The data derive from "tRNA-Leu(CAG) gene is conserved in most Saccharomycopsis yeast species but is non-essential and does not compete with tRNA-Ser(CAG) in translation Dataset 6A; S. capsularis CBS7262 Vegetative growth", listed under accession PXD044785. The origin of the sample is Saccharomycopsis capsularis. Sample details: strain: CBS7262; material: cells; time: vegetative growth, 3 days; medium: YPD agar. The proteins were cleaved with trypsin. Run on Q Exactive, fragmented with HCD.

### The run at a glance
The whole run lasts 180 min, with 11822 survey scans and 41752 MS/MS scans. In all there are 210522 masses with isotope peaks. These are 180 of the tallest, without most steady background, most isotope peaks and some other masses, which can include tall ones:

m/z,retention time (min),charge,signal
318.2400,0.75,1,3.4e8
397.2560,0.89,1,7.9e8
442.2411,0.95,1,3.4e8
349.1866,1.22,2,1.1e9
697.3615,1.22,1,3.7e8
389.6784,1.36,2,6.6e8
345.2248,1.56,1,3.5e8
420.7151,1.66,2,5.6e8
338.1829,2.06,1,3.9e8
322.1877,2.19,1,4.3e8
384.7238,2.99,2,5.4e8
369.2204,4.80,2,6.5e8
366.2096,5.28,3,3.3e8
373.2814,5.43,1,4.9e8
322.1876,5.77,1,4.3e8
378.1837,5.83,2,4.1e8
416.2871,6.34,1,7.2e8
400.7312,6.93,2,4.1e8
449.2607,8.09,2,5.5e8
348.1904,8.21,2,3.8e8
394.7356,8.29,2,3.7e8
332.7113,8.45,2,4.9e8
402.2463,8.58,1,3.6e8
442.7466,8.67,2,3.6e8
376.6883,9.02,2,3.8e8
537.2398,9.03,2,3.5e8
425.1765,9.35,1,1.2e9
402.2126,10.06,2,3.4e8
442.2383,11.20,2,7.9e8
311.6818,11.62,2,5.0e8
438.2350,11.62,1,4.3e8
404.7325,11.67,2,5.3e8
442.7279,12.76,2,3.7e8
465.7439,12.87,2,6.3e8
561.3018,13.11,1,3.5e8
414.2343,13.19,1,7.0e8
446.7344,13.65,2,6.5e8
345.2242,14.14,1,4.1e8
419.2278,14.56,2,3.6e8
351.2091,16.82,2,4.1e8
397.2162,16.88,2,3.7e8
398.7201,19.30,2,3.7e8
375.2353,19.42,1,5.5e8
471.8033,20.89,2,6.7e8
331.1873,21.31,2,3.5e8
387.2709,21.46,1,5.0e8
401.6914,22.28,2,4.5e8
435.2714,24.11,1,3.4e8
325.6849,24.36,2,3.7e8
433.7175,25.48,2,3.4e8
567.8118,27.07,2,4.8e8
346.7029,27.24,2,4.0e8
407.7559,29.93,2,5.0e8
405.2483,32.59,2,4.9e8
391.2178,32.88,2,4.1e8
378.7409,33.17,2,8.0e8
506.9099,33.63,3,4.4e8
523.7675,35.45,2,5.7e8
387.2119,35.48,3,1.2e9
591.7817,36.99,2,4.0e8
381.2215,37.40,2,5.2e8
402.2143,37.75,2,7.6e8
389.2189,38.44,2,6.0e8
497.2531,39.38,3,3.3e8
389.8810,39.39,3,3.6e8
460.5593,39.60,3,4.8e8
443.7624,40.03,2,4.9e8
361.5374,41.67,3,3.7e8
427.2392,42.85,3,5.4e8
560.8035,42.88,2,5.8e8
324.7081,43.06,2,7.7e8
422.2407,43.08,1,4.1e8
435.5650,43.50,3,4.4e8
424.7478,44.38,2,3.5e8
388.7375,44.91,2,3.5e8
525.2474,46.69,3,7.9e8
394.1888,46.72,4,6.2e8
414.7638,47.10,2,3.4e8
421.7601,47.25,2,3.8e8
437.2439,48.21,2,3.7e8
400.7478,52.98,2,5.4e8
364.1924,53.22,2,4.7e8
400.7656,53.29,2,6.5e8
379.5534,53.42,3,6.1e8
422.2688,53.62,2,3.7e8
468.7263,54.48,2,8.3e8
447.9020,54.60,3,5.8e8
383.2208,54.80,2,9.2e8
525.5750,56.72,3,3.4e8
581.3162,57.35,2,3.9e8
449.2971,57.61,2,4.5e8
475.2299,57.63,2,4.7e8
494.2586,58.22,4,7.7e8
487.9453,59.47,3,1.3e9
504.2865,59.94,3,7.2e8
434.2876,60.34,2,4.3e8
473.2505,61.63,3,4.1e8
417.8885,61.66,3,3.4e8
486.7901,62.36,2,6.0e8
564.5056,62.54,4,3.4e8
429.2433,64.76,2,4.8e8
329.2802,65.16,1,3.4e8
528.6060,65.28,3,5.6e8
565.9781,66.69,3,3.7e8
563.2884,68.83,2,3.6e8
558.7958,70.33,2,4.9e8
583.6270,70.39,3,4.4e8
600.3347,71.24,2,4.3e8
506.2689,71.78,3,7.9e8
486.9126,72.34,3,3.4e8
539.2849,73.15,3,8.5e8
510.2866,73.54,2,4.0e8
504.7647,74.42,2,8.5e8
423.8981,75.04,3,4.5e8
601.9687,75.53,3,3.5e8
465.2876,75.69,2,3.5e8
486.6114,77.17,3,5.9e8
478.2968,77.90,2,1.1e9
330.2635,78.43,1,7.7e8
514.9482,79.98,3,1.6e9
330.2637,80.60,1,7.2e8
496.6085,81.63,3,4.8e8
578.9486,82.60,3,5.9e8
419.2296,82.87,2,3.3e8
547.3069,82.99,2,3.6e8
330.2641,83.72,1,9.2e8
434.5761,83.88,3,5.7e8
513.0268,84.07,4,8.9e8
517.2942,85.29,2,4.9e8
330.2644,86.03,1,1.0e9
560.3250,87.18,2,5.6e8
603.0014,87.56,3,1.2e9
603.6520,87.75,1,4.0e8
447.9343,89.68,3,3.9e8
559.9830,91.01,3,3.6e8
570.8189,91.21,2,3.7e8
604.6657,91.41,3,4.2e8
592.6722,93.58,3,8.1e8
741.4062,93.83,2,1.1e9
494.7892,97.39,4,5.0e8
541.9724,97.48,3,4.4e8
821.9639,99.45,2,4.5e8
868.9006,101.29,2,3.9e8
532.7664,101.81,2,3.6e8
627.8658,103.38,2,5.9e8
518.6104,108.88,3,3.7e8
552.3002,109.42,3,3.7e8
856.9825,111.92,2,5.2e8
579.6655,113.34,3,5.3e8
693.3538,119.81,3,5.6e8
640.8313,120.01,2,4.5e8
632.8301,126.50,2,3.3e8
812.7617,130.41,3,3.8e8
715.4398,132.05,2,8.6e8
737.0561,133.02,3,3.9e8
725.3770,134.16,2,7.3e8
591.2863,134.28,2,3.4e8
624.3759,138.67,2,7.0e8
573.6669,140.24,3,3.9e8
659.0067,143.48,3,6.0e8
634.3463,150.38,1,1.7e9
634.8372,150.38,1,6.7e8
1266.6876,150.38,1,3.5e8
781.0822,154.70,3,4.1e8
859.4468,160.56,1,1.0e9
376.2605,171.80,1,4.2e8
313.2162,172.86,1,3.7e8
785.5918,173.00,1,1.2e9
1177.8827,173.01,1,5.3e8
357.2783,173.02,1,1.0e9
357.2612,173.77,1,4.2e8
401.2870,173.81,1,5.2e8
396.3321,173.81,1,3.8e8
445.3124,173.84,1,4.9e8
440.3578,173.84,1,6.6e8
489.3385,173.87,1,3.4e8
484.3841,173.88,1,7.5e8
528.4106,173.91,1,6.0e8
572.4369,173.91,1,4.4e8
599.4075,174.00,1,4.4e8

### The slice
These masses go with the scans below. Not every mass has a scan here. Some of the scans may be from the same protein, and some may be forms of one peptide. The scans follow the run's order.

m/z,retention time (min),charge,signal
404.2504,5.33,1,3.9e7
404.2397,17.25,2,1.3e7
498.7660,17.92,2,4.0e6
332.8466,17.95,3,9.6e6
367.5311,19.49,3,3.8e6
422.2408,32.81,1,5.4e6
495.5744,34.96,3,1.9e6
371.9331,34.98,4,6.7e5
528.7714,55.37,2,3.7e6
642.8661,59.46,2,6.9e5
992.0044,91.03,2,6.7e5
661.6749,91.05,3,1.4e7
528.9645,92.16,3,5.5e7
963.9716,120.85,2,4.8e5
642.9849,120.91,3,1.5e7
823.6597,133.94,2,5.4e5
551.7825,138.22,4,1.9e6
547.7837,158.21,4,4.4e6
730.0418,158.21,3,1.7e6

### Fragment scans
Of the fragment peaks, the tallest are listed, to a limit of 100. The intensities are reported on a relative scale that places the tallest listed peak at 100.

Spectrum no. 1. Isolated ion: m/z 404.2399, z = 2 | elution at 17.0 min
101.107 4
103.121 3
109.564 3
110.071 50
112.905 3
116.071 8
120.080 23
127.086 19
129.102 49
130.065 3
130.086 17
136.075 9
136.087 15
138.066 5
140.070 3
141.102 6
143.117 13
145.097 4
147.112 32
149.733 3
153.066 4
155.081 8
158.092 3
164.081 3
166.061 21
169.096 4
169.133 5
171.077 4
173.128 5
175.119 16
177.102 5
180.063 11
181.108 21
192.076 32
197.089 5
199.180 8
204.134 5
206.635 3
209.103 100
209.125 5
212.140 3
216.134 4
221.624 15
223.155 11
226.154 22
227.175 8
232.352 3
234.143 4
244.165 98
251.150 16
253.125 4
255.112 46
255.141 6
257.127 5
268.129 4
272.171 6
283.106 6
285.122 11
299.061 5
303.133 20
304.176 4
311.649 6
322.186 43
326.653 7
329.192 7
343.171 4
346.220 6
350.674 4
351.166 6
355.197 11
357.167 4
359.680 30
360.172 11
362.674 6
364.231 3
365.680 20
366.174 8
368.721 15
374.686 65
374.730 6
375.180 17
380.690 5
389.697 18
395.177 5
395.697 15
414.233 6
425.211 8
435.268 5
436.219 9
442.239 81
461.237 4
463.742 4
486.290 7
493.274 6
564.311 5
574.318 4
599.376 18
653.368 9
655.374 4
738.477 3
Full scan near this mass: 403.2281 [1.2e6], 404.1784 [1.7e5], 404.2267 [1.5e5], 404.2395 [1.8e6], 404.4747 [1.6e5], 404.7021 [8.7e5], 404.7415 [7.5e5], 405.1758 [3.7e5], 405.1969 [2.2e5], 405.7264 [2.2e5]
Peak labels: imm(K) (101.107) | imm(H) (110.071) | y1-H2O (129.102) | y1-NH3 (130.086) | y1 (147.112) | a2 (181.108) | b2 (209.103) | y2-H2O (226.154) | y2 (244.165) | b3-H2O (304.176) | b3 (322.186) | y3-H2O (355.197) | internal-HLL (364.231) | y6²⁺ (368.721) | b4 (435.268) | y4 (486.290) | internal-HLLE (493.274) | b5 (564.311) | y5 (599.376)
Sequence: AHLLEPK
Confidence: 0.99

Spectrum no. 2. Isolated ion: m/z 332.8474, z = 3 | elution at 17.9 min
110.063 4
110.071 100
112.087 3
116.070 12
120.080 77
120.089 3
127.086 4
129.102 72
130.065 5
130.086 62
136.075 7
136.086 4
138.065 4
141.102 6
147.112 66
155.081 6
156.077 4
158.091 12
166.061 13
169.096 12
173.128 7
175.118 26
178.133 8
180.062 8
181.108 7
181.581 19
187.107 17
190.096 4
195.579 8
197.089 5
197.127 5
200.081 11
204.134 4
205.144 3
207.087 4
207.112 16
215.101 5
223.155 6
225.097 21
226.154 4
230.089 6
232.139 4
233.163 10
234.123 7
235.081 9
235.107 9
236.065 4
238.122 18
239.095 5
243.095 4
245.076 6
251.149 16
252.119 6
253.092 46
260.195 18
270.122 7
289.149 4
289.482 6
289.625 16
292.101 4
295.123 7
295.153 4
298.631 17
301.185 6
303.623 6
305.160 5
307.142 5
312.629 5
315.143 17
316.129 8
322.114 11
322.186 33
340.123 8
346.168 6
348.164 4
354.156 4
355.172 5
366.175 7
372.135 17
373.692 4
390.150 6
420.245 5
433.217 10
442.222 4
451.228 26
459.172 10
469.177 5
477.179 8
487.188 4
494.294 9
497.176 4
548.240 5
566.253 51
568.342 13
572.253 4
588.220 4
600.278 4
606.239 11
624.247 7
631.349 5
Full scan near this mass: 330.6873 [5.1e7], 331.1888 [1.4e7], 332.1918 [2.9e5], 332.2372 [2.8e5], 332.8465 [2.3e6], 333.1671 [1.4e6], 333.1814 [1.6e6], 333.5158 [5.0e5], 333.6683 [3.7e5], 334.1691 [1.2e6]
Peak labels: imm(H) (110.071) | imm(F) (120.080) | y1-H2O (129.102) | y1-NH3 (130.086) | y1 (147.112) | y3²⁺ (204.134) | a2 (223.155) | b2 (251.149) | b4²⁺ (252.119) | y2 (260.195) | internal-DHS-H2O (322.114) | internal-DHS (340.123) | b3-H2O (348.164) | b3 (366.175) | y6²⁺ (373.692) | internal-HDH (390.150) | y7-H2O²⁺ (433.217) | y7²⁺ (442.222) | internal-HDHS (477.179) | internal-DHSF (487.188) | y4 (494.294) | b5-H2O (572.253) | y5 (631.349)
Sequence: LHDHSFIK
Confidence: 0.99

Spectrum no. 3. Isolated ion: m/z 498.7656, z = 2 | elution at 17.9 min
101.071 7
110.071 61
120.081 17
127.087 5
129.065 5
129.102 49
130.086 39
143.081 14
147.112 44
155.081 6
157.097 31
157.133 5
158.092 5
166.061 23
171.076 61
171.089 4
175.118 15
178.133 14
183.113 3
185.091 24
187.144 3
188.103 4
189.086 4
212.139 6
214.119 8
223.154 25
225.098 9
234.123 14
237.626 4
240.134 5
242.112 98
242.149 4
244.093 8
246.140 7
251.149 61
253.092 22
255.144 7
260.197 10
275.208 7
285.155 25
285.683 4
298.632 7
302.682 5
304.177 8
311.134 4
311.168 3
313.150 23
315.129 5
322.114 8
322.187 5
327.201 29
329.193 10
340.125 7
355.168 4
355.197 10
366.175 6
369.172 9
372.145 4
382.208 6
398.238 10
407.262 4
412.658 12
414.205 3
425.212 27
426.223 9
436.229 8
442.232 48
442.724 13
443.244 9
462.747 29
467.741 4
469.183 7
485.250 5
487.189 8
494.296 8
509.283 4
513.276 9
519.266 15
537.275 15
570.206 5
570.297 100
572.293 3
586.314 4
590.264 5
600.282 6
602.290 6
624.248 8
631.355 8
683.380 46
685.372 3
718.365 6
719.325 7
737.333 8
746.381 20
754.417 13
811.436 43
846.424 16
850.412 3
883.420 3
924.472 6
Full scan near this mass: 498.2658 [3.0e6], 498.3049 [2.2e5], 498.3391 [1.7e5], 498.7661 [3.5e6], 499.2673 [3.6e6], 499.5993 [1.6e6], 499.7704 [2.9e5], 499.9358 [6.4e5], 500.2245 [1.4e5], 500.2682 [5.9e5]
Same neutral mass as scan 2, at another charge and at about the same time. The peaks in common include that scan's b2, b3, y1, y2, y4 and y5.
Peak labels: imm(H) (110.071) | imm(F) (120.081) | y1-H2O (129.102) | y1-NH3 (130.086) | y1 (147.112) | a2 (223.154) | b2 (251.149) | y2 (260.197) | internal-DHS-H2O (322.114) | internal-DHS (340.125) | b3 (366.175) | b6²⁺ (369.172) | y3 (407.262) | internal-HSFI (485.250) | internal-DHSF (487.189) | y4 (494.296) | b5 (590.264) | y5 (631.355) | b6-H2O (719.325) | b6 (737.333) | y6 (746.381) | b7 (850.412)
Sequence: LHDHSFIK
Confidence: 0.99

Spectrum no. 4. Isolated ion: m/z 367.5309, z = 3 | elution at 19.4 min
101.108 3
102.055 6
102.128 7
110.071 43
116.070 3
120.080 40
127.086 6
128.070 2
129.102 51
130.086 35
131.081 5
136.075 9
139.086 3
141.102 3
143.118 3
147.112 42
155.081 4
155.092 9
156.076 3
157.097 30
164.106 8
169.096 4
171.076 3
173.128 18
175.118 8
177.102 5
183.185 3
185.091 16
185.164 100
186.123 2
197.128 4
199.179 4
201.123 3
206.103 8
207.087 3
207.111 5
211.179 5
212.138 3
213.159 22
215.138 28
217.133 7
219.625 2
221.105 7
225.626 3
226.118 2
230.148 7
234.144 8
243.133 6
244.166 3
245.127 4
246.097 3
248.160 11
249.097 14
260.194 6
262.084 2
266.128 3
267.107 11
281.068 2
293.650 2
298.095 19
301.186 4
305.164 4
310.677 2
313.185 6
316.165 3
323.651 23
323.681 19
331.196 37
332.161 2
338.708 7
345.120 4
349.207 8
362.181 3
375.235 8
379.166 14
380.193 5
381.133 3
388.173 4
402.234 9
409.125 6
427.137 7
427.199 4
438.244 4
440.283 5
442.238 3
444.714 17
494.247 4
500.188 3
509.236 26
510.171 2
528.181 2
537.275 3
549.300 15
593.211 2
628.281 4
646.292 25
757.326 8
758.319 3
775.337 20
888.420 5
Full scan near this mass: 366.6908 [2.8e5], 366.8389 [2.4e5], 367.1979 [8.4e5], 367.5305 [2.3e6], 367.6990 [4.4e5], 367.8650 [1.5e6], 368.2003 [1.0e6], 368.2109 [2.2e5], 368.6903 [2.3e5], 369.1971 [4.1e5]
Peak labels: imm(K) (101.108) | imm(E) (102.055) | imm(H) (110.071) | y2-NH3²⁺ (116.070) | y1-H2O (129.102) | y1-NH3 (130.086) | y1 (147.112) | a2 (185.164) | b2 (213.159) | internal-LE-CO (215.138) | y2-H2O (230.148) | internal-LE (243.133) | y2 (248.160) | internal-EH-H2O (249.097) | internal-C[Carbamidomethyl]T (262.084) | internal-EH (267.107) | internal-HC[Carbamidomethyl] (298.095) | y5²⁺ (323.651) | y3-H2O (331.196) | y3 (349.207) | internal-LEH-H2O (362.181) | y6-H2O²⁺ (379.166) | internal-LEH (380.193) | y6²⁺ (388.173) | internal-EHC[Carbamidomethyl]-H2O (409.125) | internal-EHC[Carbamidomethyl] (427.137) | y7²⁺ (444.714) | y8²⁺ (494.247) | internal-HC[Carbamidomethyl]TT (500.188) | y4 (509.236) | internal-EHC[Carbamidomethyl]T (528.181) | y5-H2O (628.281) | y5 (646.292) | y6-H2O (757.326) | y6 (775.337) | y7 (888.420)
Sequence: IVLEHC[Carbamidomethyl]TTK
Confidence: 0.99

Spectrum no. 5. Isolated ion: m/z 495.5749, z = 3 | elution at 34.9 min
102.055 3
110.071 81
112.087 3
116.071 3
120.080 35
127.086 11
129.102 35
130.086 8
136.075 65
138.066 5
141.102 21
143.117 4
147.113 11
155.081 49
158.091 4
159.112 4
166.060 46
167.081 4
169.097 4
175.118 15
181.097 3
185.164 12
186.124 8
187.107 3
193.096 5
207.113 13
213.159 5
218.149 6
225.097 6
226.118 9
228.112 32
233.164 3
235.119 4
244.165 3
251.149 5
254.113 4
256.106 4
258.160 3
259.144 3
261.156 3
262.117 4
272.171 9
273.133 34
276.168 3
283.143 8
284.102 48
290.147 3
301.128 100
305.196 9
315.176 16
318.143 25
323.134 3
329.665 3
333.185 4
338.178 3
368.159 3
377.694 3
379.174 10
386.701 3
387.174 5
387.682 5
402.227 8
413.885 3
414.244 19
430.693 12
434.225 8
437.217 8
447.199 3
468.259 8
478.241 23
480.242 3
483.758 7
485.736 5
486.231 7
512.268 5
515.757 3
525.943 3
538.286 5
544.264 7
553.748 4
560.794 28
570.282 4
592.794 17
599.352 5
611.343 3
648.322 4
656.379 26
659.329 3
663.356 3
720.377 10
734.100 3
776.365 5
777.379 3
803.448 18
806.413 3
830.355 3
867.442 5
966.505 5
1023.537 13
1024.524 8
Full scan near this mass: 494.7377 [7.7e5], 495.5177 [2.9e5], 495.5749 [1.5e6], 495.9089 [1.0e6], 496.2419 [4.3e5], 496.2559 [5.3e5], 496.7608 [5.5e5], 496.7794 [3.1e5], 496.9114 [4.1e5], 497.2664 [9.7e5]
Peak labels: imm(H) (110.071) | imm(R-NH3) (112.087) | imm(F) (120.080) | imm(Y) (136.075) | y1-NH3 (158.091) | y1 (175.118) | a2 (273.133) | b2 (301.128) | y3-CH4SO (315.176) | internal-PGY (318.143) | internal-GYF (368.159) | y3 (379.174) | y7-CH4SO²⁺ (402.227) | y4-CH4SO (414.244) | y7²⁺ (434.225) | y4 (478.241) | y8-CH4SO²⁺ (483.758) | y9-CH4SO²⁺ (512.268) | y8²⁺ (515.757) | y9²⁺ (544.264) | y10-CH4SO²⁺ (560.794) | y10²⁺ (592.794) | y6-CH4SO (656.379) | y5 (663.356) | y6 (720.377) | y7-CH4SO (803.448) | y7 (867.442) | y8-CH4SO (966.505) | y9-CH4SO (1023.537)
Sequence: YHPGYFGK[Carbamidomethyl]VGM[Oxidation]R
Confidence: 0.90

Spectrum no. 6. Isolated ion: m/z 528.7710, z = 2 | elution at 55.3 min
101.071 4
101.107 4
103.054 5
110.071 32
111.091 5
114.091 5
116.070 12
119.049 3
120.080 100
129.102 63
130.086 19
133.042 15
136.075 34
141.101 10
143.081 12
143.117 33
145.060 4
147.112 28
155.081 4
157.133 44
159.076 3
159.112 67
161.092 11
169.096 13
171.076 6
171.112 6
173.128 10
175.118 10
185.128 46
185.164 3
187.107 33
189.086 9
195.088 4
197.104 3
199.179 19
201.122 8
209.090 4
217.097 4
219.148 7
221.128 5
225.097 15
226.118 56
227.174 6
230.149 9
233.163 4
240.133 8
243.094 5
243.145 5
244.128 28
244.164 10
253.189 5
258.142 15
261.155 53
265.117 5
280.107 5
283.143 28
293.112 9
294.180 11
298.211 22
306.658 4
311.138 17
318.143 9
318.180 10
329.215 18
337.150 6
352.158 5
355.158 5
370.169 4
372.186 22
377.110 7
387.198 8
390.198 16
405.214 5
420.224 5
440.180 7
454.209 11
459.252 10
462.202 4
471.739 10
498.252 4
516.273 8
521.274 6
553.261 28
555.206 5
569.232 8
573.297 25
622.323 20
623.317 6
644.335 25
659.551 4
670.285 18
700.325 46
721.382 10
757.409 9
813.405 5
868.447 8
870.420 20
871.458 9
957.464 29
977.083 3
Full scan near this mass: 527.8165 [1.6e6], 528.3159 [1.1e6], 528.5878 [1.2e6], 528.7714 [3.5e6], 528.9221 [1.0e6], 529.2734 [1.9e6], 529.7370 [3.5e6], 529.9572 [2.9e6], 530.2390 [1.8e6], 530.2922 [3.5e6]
Peak labels: imm(K) (101.107) | imm(F) (120.080) | y1-H2O (129.102) | y1-NH3 (130.086) | imm(Y) (136.075) | internal-GI-CO (143.117) | internal-SG (145.060) | y1 (147.112) | a2 (159.112) | b2-H2O (169.096) | internal-GI (171.112) | b2 (187.107) | b3-H2O (226.118) | internal-SGI-H2O (240.133) | y2-H2O (243.145) | b3 (244.128) | internal-SGI (258.142) | y2 (261.155) | internal-YE-CO (265.117) | internal-FY-CO (283.143) | internal-YE (293.112) | internal-FY (311.138) | internal-GIF (318.180) | y3-H2O (372.186) | y3 (390.198) | internal-SGIF (405.214) | internal-FYE (440.180) | y4 (553.261) | y5 (700.325) | y6 (813.405) | y7 (870.420) | y8 (957.464)
Sequence: VSGIFYENK
Confidence: 0.99

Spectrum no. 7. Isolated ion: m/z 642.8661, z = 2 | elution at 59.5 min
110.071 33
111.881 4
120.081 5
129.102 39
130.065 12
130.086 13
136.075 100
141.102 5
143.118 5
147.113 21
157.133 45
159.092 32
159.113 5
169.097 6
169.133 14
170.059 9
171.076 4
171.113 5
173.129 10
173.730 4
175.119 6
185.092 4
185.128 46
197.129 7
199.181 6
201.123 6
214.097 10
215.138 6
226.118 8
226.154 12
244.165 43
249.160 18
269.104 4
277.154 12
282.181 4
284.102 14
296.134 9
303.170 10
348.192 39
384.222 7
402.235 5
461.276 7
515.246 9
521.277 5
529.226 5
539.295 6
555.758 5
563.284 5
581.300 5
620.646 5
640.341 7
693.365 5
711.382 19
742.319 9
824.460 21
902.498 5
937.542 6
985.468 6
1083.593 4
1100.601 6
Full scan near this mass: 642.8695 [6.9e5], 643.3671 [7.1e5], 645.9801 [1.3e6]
Peak labels: imm(H) (110.071) | y1-H2O (129.102) | y1-NH3 (130.086) | imm(Y) (136.075) | y1 (147.113) | a2 (157.133) | b2 (185.128) | y2-H2O (226.154) | y2 (244.165) | internal-LY-CO (249.160) | internal-LY (277.154) | internal-THG (296.134) | b3 (348.192) | y4-H2O (384.222) | y4 (402.235) | b4 (461.276) | y5-H2O (521.277) | y5 (539.295) | y6 (640.341) | y7-H2O (693.365) | y7 (711.382) | y8 (824.460) | y9 (937.542) | y10-NH3 (1083.593) | y10 (1100.601)
Sequence: ALYLIATHGTPK
Confidence: 0.99

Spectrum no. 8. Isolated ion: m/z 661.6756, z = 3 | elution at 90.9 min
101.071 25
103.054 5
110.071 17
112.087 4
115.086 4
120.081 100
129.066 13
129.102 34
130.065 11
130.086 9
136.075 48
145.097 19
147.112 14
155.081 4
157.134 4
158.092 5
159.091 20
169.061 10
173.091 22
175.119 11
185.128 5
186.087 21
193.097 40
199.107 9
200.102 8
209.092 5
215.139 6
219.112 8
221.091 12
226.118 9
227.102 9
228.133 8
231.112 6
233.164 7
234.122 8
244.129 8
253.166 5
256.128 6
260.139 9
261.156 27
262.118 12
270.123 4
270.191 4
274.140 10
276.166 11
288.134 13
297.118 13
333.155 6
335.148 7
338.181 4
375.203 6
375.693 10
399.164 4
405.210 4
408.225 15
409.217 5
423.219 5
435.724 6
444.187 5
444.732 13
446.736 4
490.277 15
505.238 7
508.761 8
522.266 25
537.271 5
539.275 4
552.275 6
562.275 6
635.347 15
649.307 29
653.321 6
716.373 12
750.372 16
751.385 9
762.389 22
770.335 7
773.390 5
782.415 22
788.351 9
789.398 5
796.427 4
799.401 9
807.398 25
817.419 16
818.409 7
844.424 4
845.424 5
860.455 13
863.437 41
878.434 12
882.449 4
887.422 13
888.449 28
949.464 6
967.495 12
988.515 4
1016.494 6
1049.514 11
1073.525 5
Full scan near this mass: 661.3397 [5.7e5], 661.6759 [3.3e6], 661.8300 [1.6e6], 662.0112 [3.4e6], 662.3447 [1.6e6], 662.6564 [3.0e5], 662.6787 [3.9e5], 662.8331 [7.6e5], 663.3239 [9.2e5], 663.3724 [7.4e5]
Peak labels: none
Sequence: not identified

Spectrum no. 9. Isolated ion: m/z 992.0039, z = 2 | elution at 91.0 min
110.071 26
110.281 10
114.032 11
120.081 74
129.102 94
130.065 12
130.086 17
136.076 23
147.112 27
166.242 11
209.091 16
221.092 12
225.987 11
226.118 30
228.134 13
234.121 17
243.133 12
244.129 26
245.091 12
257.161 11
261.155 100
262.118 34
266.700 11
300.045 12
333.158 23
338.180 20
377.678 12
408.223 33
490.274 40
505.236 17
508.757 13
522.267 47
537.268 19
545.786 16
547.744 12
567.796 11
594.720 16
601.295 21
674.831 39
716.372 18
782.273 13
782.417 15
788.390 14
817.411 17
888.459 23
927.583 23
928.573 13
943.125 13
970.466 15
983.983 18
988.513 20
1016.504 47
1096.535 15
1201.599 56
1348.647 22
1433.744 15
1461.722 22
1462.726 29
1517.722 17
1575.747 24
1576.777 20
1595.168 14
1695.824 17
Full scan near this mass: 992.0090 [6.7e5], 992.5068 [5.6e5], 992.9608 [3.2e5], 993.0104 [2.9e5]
Peak labels: none
Sequence: no peptide assigned

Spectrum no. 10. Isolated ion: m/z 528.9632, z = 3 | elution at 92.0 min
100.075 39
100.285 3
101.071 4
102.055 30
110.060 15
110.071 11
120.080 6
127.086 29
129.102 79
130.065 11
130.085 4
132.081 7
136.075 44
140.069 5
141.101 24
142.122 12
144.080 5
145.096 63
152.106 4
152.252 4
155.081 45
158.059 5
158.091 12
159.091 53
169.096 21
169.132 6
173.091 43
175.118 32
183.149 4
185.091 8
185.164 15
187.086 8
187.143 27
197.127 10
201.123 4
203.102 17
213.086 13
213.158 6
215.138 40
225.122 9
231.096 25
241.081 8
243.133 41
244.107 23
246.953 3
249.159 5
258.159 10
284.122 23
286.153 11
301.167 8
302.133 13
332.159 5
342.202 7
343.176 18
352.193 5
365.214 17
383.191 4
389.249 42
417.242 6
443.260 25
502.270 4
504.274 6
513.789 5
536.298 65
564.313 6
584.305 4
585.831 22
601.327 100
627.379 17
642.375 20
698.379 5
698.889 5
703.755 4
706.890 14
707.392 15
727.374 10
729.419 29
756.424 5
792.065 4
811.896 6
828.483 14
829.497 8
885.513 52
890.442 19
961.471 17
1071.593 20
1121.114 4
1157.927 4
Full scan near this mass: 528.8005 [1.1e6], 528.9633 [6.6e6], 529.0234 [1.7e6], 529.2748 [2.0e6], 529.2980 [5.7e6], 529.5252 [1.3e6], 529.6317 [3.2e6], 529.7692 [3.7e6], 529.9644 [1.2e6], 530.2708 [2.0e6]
Peak labels: imm(E) (102.055) | a2 (145.096) | b2-H2O (155.081) | y1-NH3 (158.091) | imm(W) (159.091) | b2 (173.091) | y1 (175.118) | internal-PD-CO (185.091) | internal-LV-CO (185.164) | internal-LT-CO (187.143) | internal-LT-H2O (197.127) | internal-TE-CO (203.102) | internal-PD (213.086) | internal-LV (213.158) | internal-LT (215.138) | internal-EL-H2O (225.122) | internal-TE (231.096) | internal-EL (243.133) | internal-WG (244.107) | internal-VW-CO (258.159) | b3-H2O (284.122) | internal-VW (286.153) | y5²⁺ (301.167) | b3 (302.133) | internal-ELV (342.202) | internal-VWG (343.176) | y6²⁺ (365.214) | y3 (389.249) | y8²⁺ (443.260) | y4 (504.274) | y9²⁺ (536.298) | y5-NH3 (584.305) | y10²⁺ (585.831) | y5 (601.327) | y11²⁺ (642.375) | y12-NH3²⁺ (698.379) | y12²⁺ (706.890) | y12²⁺ M+1 (707.392) | y6 (729.419) | y7 (828.483) | y8 (885.513) | y9 (1071.593)
Sequence: ATELVWGVKPDLTR
Confidence: 0.99

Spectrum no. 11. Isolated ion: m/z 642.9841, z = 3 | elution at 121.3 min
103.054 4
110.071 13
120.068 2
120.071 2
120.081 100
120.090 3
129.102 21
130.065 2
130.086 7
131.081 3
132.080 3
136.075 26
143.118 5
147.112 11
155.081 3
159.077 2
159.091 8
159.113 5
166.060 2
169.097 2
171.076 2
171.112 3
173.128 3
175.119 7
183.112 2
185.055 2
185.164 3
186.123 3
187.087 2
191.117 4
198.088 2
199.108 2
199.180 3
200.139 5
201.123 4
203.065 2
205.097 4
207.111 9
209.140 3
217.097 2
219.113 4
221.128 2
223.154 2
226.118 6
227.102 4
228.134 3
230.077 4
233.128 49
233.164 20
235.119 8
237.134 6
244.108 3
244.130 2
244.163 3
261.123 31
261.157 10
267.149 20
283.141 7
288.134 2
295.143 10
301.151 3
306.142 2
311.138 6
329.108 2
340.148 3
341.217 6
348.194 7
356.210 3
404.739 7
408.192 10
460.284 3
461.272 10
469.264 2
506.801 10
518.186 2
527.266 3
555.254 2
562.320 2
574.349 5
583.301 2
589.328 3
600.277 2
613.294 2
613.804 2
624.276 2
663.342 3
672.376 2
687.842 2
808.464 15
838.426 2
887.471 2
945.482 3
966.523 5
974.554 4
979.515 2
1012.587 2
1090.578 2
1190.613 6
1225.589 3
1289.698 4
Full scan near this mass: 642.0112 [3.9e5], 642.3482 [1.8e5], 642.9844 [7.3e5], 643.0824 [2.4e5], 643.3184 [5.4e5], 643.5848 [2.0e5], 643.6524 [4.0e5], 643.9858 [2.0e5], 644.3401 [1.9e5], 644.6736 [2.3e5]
Peak labels: imm(H) (110.071) | imm(F) (120.081) | y1-H2O (129.102) | y1-NH3 (130.086) | y2²⁺ (131.081) | imm(Y) (136.075) | y1 (147.112) | internal-SA (159.077) | internal-AP (169.097) | internal-LS-CO (173.128) | internal-LS-H2O (183.112) | internal-SD-H2O (185.055) | internal-LS (201.123) | internal-SD (203.065) | internal-FG (205.097) | a2 (233.128) | internal-PH (235.119) | y2-NH3 (244.130) | b2 (261.123) | y2 (261.157) | internal-FF-CO (267.149) | internal-YF-CO (283.141) | internal-FF (295.143) | internal-YF (311.138) | y3 (348.194) | y6²⁺ (356.210) | y7²⁺ (404.739) | b3 (408.192) | y4 (461.272) | a4 (527.266) | b4 (555.254) | y5 (574.349) | y7 (808.464) | y9 (966.523)
Sequence: PYFFFGSDSAPHILSNK
Confidence: 0.99

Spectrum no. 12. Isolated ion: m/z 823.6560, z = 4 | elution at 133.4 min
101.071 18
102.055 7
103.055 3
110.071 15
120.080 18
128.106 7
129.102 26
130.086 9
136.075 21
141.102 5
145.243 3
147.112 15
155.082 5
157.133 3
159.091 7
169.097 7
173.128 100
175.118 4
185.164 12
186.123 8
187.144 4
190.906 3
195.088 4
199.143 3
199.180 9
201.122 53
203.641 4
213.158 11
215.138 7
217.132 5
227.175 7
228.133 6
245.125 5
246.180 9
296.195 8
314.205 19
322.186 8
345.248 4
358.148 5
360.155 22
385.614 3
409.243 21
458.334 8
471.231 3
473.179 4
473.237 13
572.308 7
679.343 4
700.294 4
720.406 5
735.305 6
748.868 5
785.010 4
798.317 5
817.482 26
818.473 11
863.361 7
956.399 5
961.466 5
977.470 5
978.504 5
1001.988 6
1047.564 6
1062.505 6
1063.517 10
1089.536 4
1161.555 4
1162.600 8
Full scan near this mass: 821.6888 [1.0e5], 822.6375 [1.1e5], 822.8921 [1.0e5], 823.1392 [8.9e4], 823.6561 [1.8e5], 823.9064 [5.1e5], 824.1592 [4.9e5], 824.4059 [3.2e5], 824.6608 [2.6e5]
Peak labels: imm(E) (102.055) | imm(H) (110.071) | imm(F) (120.080) | y1-H2O (129.102) | y1-NH3 (130.086) | imm(Y) (136.075) | internal-PA-CO (141.102) | y1 (147.112) | imm(W) (159.091) | internal-PA (169.097) | y3²⁺ (173.128) | internal-VL-CO (185.164) | internal-GH (195.088) | internal-VV (199.143) | internal-LI-CO (199.180) | b2 (201.122) | internal-VL (213.158) | internal-PF-CO (217.132) | internal-LI (227.175) | internal-PF (245.125) | y2 (246.180) | b3-H2O (296.195) | b3 (314.205) | y3 (345.248) | internal-YGH (358.148) | y4 (458.334) | internal-IYGH (471.231) | internal-GHYD (473.179)
Sequence: TVLIYGHYDVQ[Deamidated]PAGIEDGWDTEPFELVVK
Confidence: 0.50
Alternatives: TVLIYGHYDVQPAGIEDGWDTEPFELVVK selected as M+1 0.40

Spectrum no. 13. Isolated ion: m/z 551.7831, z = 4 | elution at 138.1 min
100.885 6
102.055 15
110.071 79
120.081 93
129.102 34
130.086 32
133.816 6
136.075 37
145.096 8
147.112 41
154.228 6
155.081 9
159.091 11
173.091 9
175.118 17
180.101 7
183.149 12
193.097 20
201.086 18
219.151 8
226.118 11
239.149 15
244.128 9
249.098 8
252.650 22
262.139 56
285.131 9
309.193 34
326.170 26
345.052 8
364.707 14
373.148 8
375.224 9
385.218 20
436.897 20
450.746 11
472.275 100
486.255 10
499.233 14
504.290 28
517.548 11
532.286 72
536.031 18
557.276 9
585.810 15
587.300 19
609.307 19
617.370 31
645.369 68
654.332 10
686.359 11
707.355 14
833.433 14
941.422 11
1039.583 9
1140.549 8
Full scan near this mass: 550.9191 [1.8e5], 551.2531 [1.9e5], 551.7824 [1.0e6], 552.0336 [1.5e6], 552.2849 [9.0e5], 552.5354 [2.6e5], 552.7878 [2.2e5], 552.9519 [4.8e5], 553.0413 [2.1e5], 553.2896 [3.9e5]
Peak labels: imm(E) (102.055) | imm(H) (110.071) | b2-NH3²⁺ (120.081) | y1-H2O (129.102) | y1-NH3 (130.086) | y1 (147.112) | internal-AE-CO (173.091) | internal-AE (201.086) | b2-NH3 (239.149) | y2-H2O (244.128) | y2 (262.139) | internal-DPL (326.170) | y3 (375.224) | b3 (385.218) | y4 (472.275) | a4 (504.290) | b4 (532.286) | y5 (587.300) | a5 (617.370) | b5 (645.369) | y7 (833.433)
Sequence: VREFLM[Oxidation]AEIEHFVDPLDK
Confidence: 0.99

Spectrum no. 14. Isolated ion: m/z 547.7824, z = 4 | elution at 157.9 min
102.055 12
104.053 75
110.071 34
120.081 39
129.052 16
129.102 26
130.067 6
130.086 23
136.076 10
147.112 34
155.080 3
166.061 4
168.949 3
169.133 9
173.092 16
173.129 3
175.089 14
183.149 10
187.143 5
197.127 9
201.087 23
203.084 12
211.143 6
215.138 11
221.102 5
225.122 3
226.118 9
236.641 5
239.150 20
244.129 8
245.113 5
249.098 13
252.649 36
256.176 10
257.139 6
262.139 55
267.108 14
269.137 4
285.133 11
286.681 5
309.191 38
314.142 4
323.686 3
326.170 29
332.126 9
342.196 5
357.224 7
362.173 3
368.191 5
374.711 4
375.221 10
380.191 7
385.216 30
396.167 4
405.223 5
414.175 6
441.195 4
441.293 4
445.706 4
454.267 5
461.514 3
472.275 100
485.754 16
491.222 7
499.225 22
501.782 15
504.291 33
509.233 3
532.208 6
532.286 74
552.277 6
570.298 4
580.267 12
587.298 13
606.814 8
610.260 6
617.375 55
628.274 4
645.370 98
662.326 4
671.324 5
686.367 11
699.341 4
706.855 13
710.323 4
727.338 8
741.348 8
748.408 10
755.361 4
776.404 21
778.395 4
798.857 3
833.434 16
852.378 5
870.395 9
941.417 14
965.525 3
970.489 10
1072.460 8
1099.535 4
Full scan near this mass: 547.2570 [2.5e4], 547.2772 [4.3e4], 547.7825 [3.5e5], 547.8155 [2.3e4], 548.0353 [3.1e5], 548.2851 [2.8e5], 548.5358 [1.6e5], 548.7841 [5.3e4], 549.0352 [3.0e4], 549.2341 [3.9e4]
Against scan 13, the neutral mass is about 16.00 Da lighter. The peaks in common include scan 13's b4, b5, y1, y2, y3, y4, y5 and y7.
Peak labels: imm(E) (102.055) | imm(M) (104.053) | imm(H) (110.071) | b2-NH3²⁺ (120.081) | y1-H2O (129.102) | y1-NH3 (130.086) | y1 (147.112) | internal-AE-CO (173.092) | internal-MA-CO (175.089) | internal-PL-CO (183.149) | internal-AE (201.087) | internal-MA (203.084) | internal-PL (211.143) | y4²⁺ (236.641) | b2-NH3 (239.150) | y2-H2O (244.129) | y2-NH3 (245.113) | internal-EH-H2O (249.098) | b2 (256.176) | internal-HF-CO (257.139) | y2 (262.139) | internal-EH (267.108) | internal-HF (285.133) | internal-DPL (326.170) | internal-MAE (332.126) | a3 (357.224) | b3-NH3 (368.191) | y3 (375.221) | b6-NH3²⁺ (380.191) | b3 (385.216) | internal-EHF-H2O (396.167) | internal-EHF (414.175) | internal-DPLD (441.195) | y4-H2O (454.267) | y4 (472.275) | y8²⁺ (485.754) | internal-HFVD (499.225) | a4 (504.291) | internal-EIEH (509.233) | b4 (532.286) | y5 (587.298) | y10²⁺ (606.814) | a5 (617.375) | b5 (645.370) | y11-H2O²⁺ (662.326) | y6 (686.367) | y12²⁺ (706.855) | b6 (776.404) | y7 (833.434) | y8 (970.489) | y9 (1099.535)
Sequence: VREFLMAEIEHFVDPLDK
Confidence: 0.99

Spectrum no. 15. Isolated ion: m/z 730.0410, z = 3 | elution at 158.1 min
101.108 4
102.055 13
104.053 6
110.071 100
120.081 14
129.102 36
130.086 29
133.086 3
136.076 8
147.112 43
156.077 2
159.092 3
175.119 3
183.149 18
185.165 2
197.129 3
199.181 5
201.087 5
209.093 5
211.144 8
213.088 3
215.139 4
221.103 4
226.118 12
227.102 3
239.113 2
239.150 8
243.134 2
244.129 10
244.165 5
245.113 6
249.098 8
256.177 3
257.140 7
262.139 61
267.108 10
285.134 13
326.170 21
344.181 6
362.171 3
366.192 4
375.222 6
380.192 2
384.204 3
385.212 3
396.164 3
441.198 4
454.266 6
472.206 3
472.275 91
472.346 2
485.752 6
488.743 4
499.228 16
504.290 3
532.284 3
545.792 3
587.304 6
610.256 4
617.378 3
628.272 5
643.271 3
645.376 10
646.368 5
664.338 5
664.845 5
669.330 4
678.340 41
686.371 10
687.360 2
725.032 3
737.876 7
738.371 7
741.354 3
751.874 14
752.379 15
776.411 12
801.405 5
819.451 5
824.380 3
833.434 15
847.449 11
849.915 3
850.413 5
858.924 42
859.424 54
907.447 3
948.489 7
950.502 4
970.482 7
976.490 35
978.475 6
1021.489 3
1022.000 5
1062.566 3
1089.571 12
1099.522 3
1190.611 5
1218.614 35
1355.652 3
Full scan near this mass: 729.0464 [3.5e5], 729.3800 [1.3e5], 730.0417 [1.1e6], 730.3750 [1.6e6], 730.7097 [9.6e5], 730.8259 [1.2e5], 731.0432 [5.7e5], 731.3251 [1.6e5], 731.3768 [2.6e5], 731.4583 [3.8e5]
The same neutral mass as scan 14, in a different charge state and at about the same time. Recurring here: scan 14's y3, y4, y5, y6, y7, y8, y8²⁺ and y9.
Peak labels: imm(K) (101.108) | imm(E) (102.055) | imm(M) (104.053) | imm(H) (110.071) | b2-NH3²⁺ (120.081) | y1-H2O (129.102) | y1-NH3 (130.086) | y1 (147.112) | internal-PL-CO (183.149) | internal-AE (201.087) | internal-PL (211.144) | internal-DP (213.088) | internal-EI-CO (215.139) | internal-EH-CO (239.113) | b2-NH3 (239.150) | internal-EI (243.134) | y2-H2O (244.129) | y2-NH3 (245.113) | internal-EH-H2O (249.098) | b2 (256.177) | internal-HF-CO (257.140) | y2 (262.139) | internal-EH (267.108) | internal-HF (285.134) | internal-DPL (326.170) | internal-FVD (362.171) | y3 (375.222) | b6-NH3²⁺ (380.192) | internal-HFV (384.204) | b3 (385.212) | internal-DPLD (441.198) | y4-H2O (454.266) | y4 (472.275) | y8²⁺ (485.752) | b8²⁺ (488.743) | internal-HFVD (499.228) | a4 (504.290) | b4 (532.284) | y5 (587.304) | a5 (617.378) | b5 (645.376) | b11-H2O²⁺ (669.330) | b11²⁺ (678.340) | y6 (686.371) | b12²⁺ (751.874) | b12²⁺ M+1 (752.379) | b6 (776.411) | b13²⁺ (801.405) | a7 (819.451) | y7 (833.434) | b7 (847.449) | b14-H2O²⁺ (849.915) | b14-NH3²⁺ (850.413) | b14²⁺ (858.924) | b14²⁺ M+1 (859.424) | b15²⁺ (907.447) | a8 (948.489) | y8 (970.482) | b8 (976.490) | b17²⁺ (1021.489) | b9 (1089.571) | y9 (1099.522) | a10 (1190.611) | b10 (1218.614) | b11 (1355.652)
Sequence: VREFLMAEIEHFVDPLDK
Confidence: 0.99

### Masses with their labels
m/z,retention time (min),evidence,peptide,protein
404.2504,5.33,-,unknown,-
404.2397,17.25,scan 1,AHLLEPK,Trehalose-phosphatase (A0AAV5QEC4)
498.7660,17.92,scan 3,LHDHSFIK,Uricase (A0AAV5QMX0)
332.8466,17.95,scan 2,LHDHSFIK,Uricase (A0AAV5QMX0)
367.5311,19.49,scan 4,IVLEHC[Carbamidomethyl]TTK,dihydroorotase (A0AAV5QQV9)
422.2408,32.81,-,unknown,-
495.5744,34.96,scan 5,YHPGYFGK[Carbamidomethyl]VGM[Oxidation]R,60S ribosomal protein L28 (A0AAV5QRA4)
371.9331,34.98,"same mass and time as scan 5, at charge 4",YHPGYFGK[Carbamidomethyl]VGM[Oxidation]R,60S ribosomal protein L28 (A0AAV5QRA4)
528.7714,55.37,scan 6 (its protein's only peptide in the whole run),VSGIFYENK,"glucan endo-1,3-beta-D-glucosidase (A0AAV5QKZ8) (rests on one peptide)"
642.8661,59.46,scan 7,ALYLIATHGTPK,non-specific serine/threonine protein kinase (A0AAV5QDF5)
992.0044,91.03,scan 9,unknown,-
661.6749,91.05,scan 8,unknown,-
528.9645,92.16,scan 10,ATELVWGVKPDLTR,Metallodipeptidase (A0AAV5QEC6)
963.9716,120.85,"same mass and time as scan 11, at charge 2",PYFFFGSDSAPHILSNK,dihydroorotase (A0AAV5QQV9)
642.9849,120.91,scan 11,PYFFFGSDSAPHILSNK,dihydroorotase (A0AAV5QQV9)
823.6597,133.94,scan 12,TVLIYGHYDVQ[Deamidated]PAGIEDGWDTEPFELVVK (uncertain),Metallodipeptidase (A0AAV5QEC6)
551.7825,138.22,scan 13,VREFLM[Oxidation]AEIEHFVDPLDK,glycine--tRNA ligase (A0AAV5QNU7)
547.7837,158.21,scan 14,VREFLMAEIEHFVDPLDK,glycine--tRNA ligase (A0AAV5QNU7)
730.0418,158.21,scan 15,VREFLMAEIEHFVDPLDK,glycine--tRNA ligase (A0AAV5QNU7)

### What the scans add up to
- Scans 4 and 11: 2 peptides of dihydroorotase (DASC09_038630, A0AAV5QQV9, Saccharomycopsis crataegensis). These scans cover residues 185-193 and 260-276 of its 372 residues.
- Scans 10 and 12: 2 peptides of Metallodipeptidase (DASC09_003940, A0AAV5QEC6, Saccharomycopsis crataegensis). These scans cover residues 98-126 and 407-420 of its 482 residues.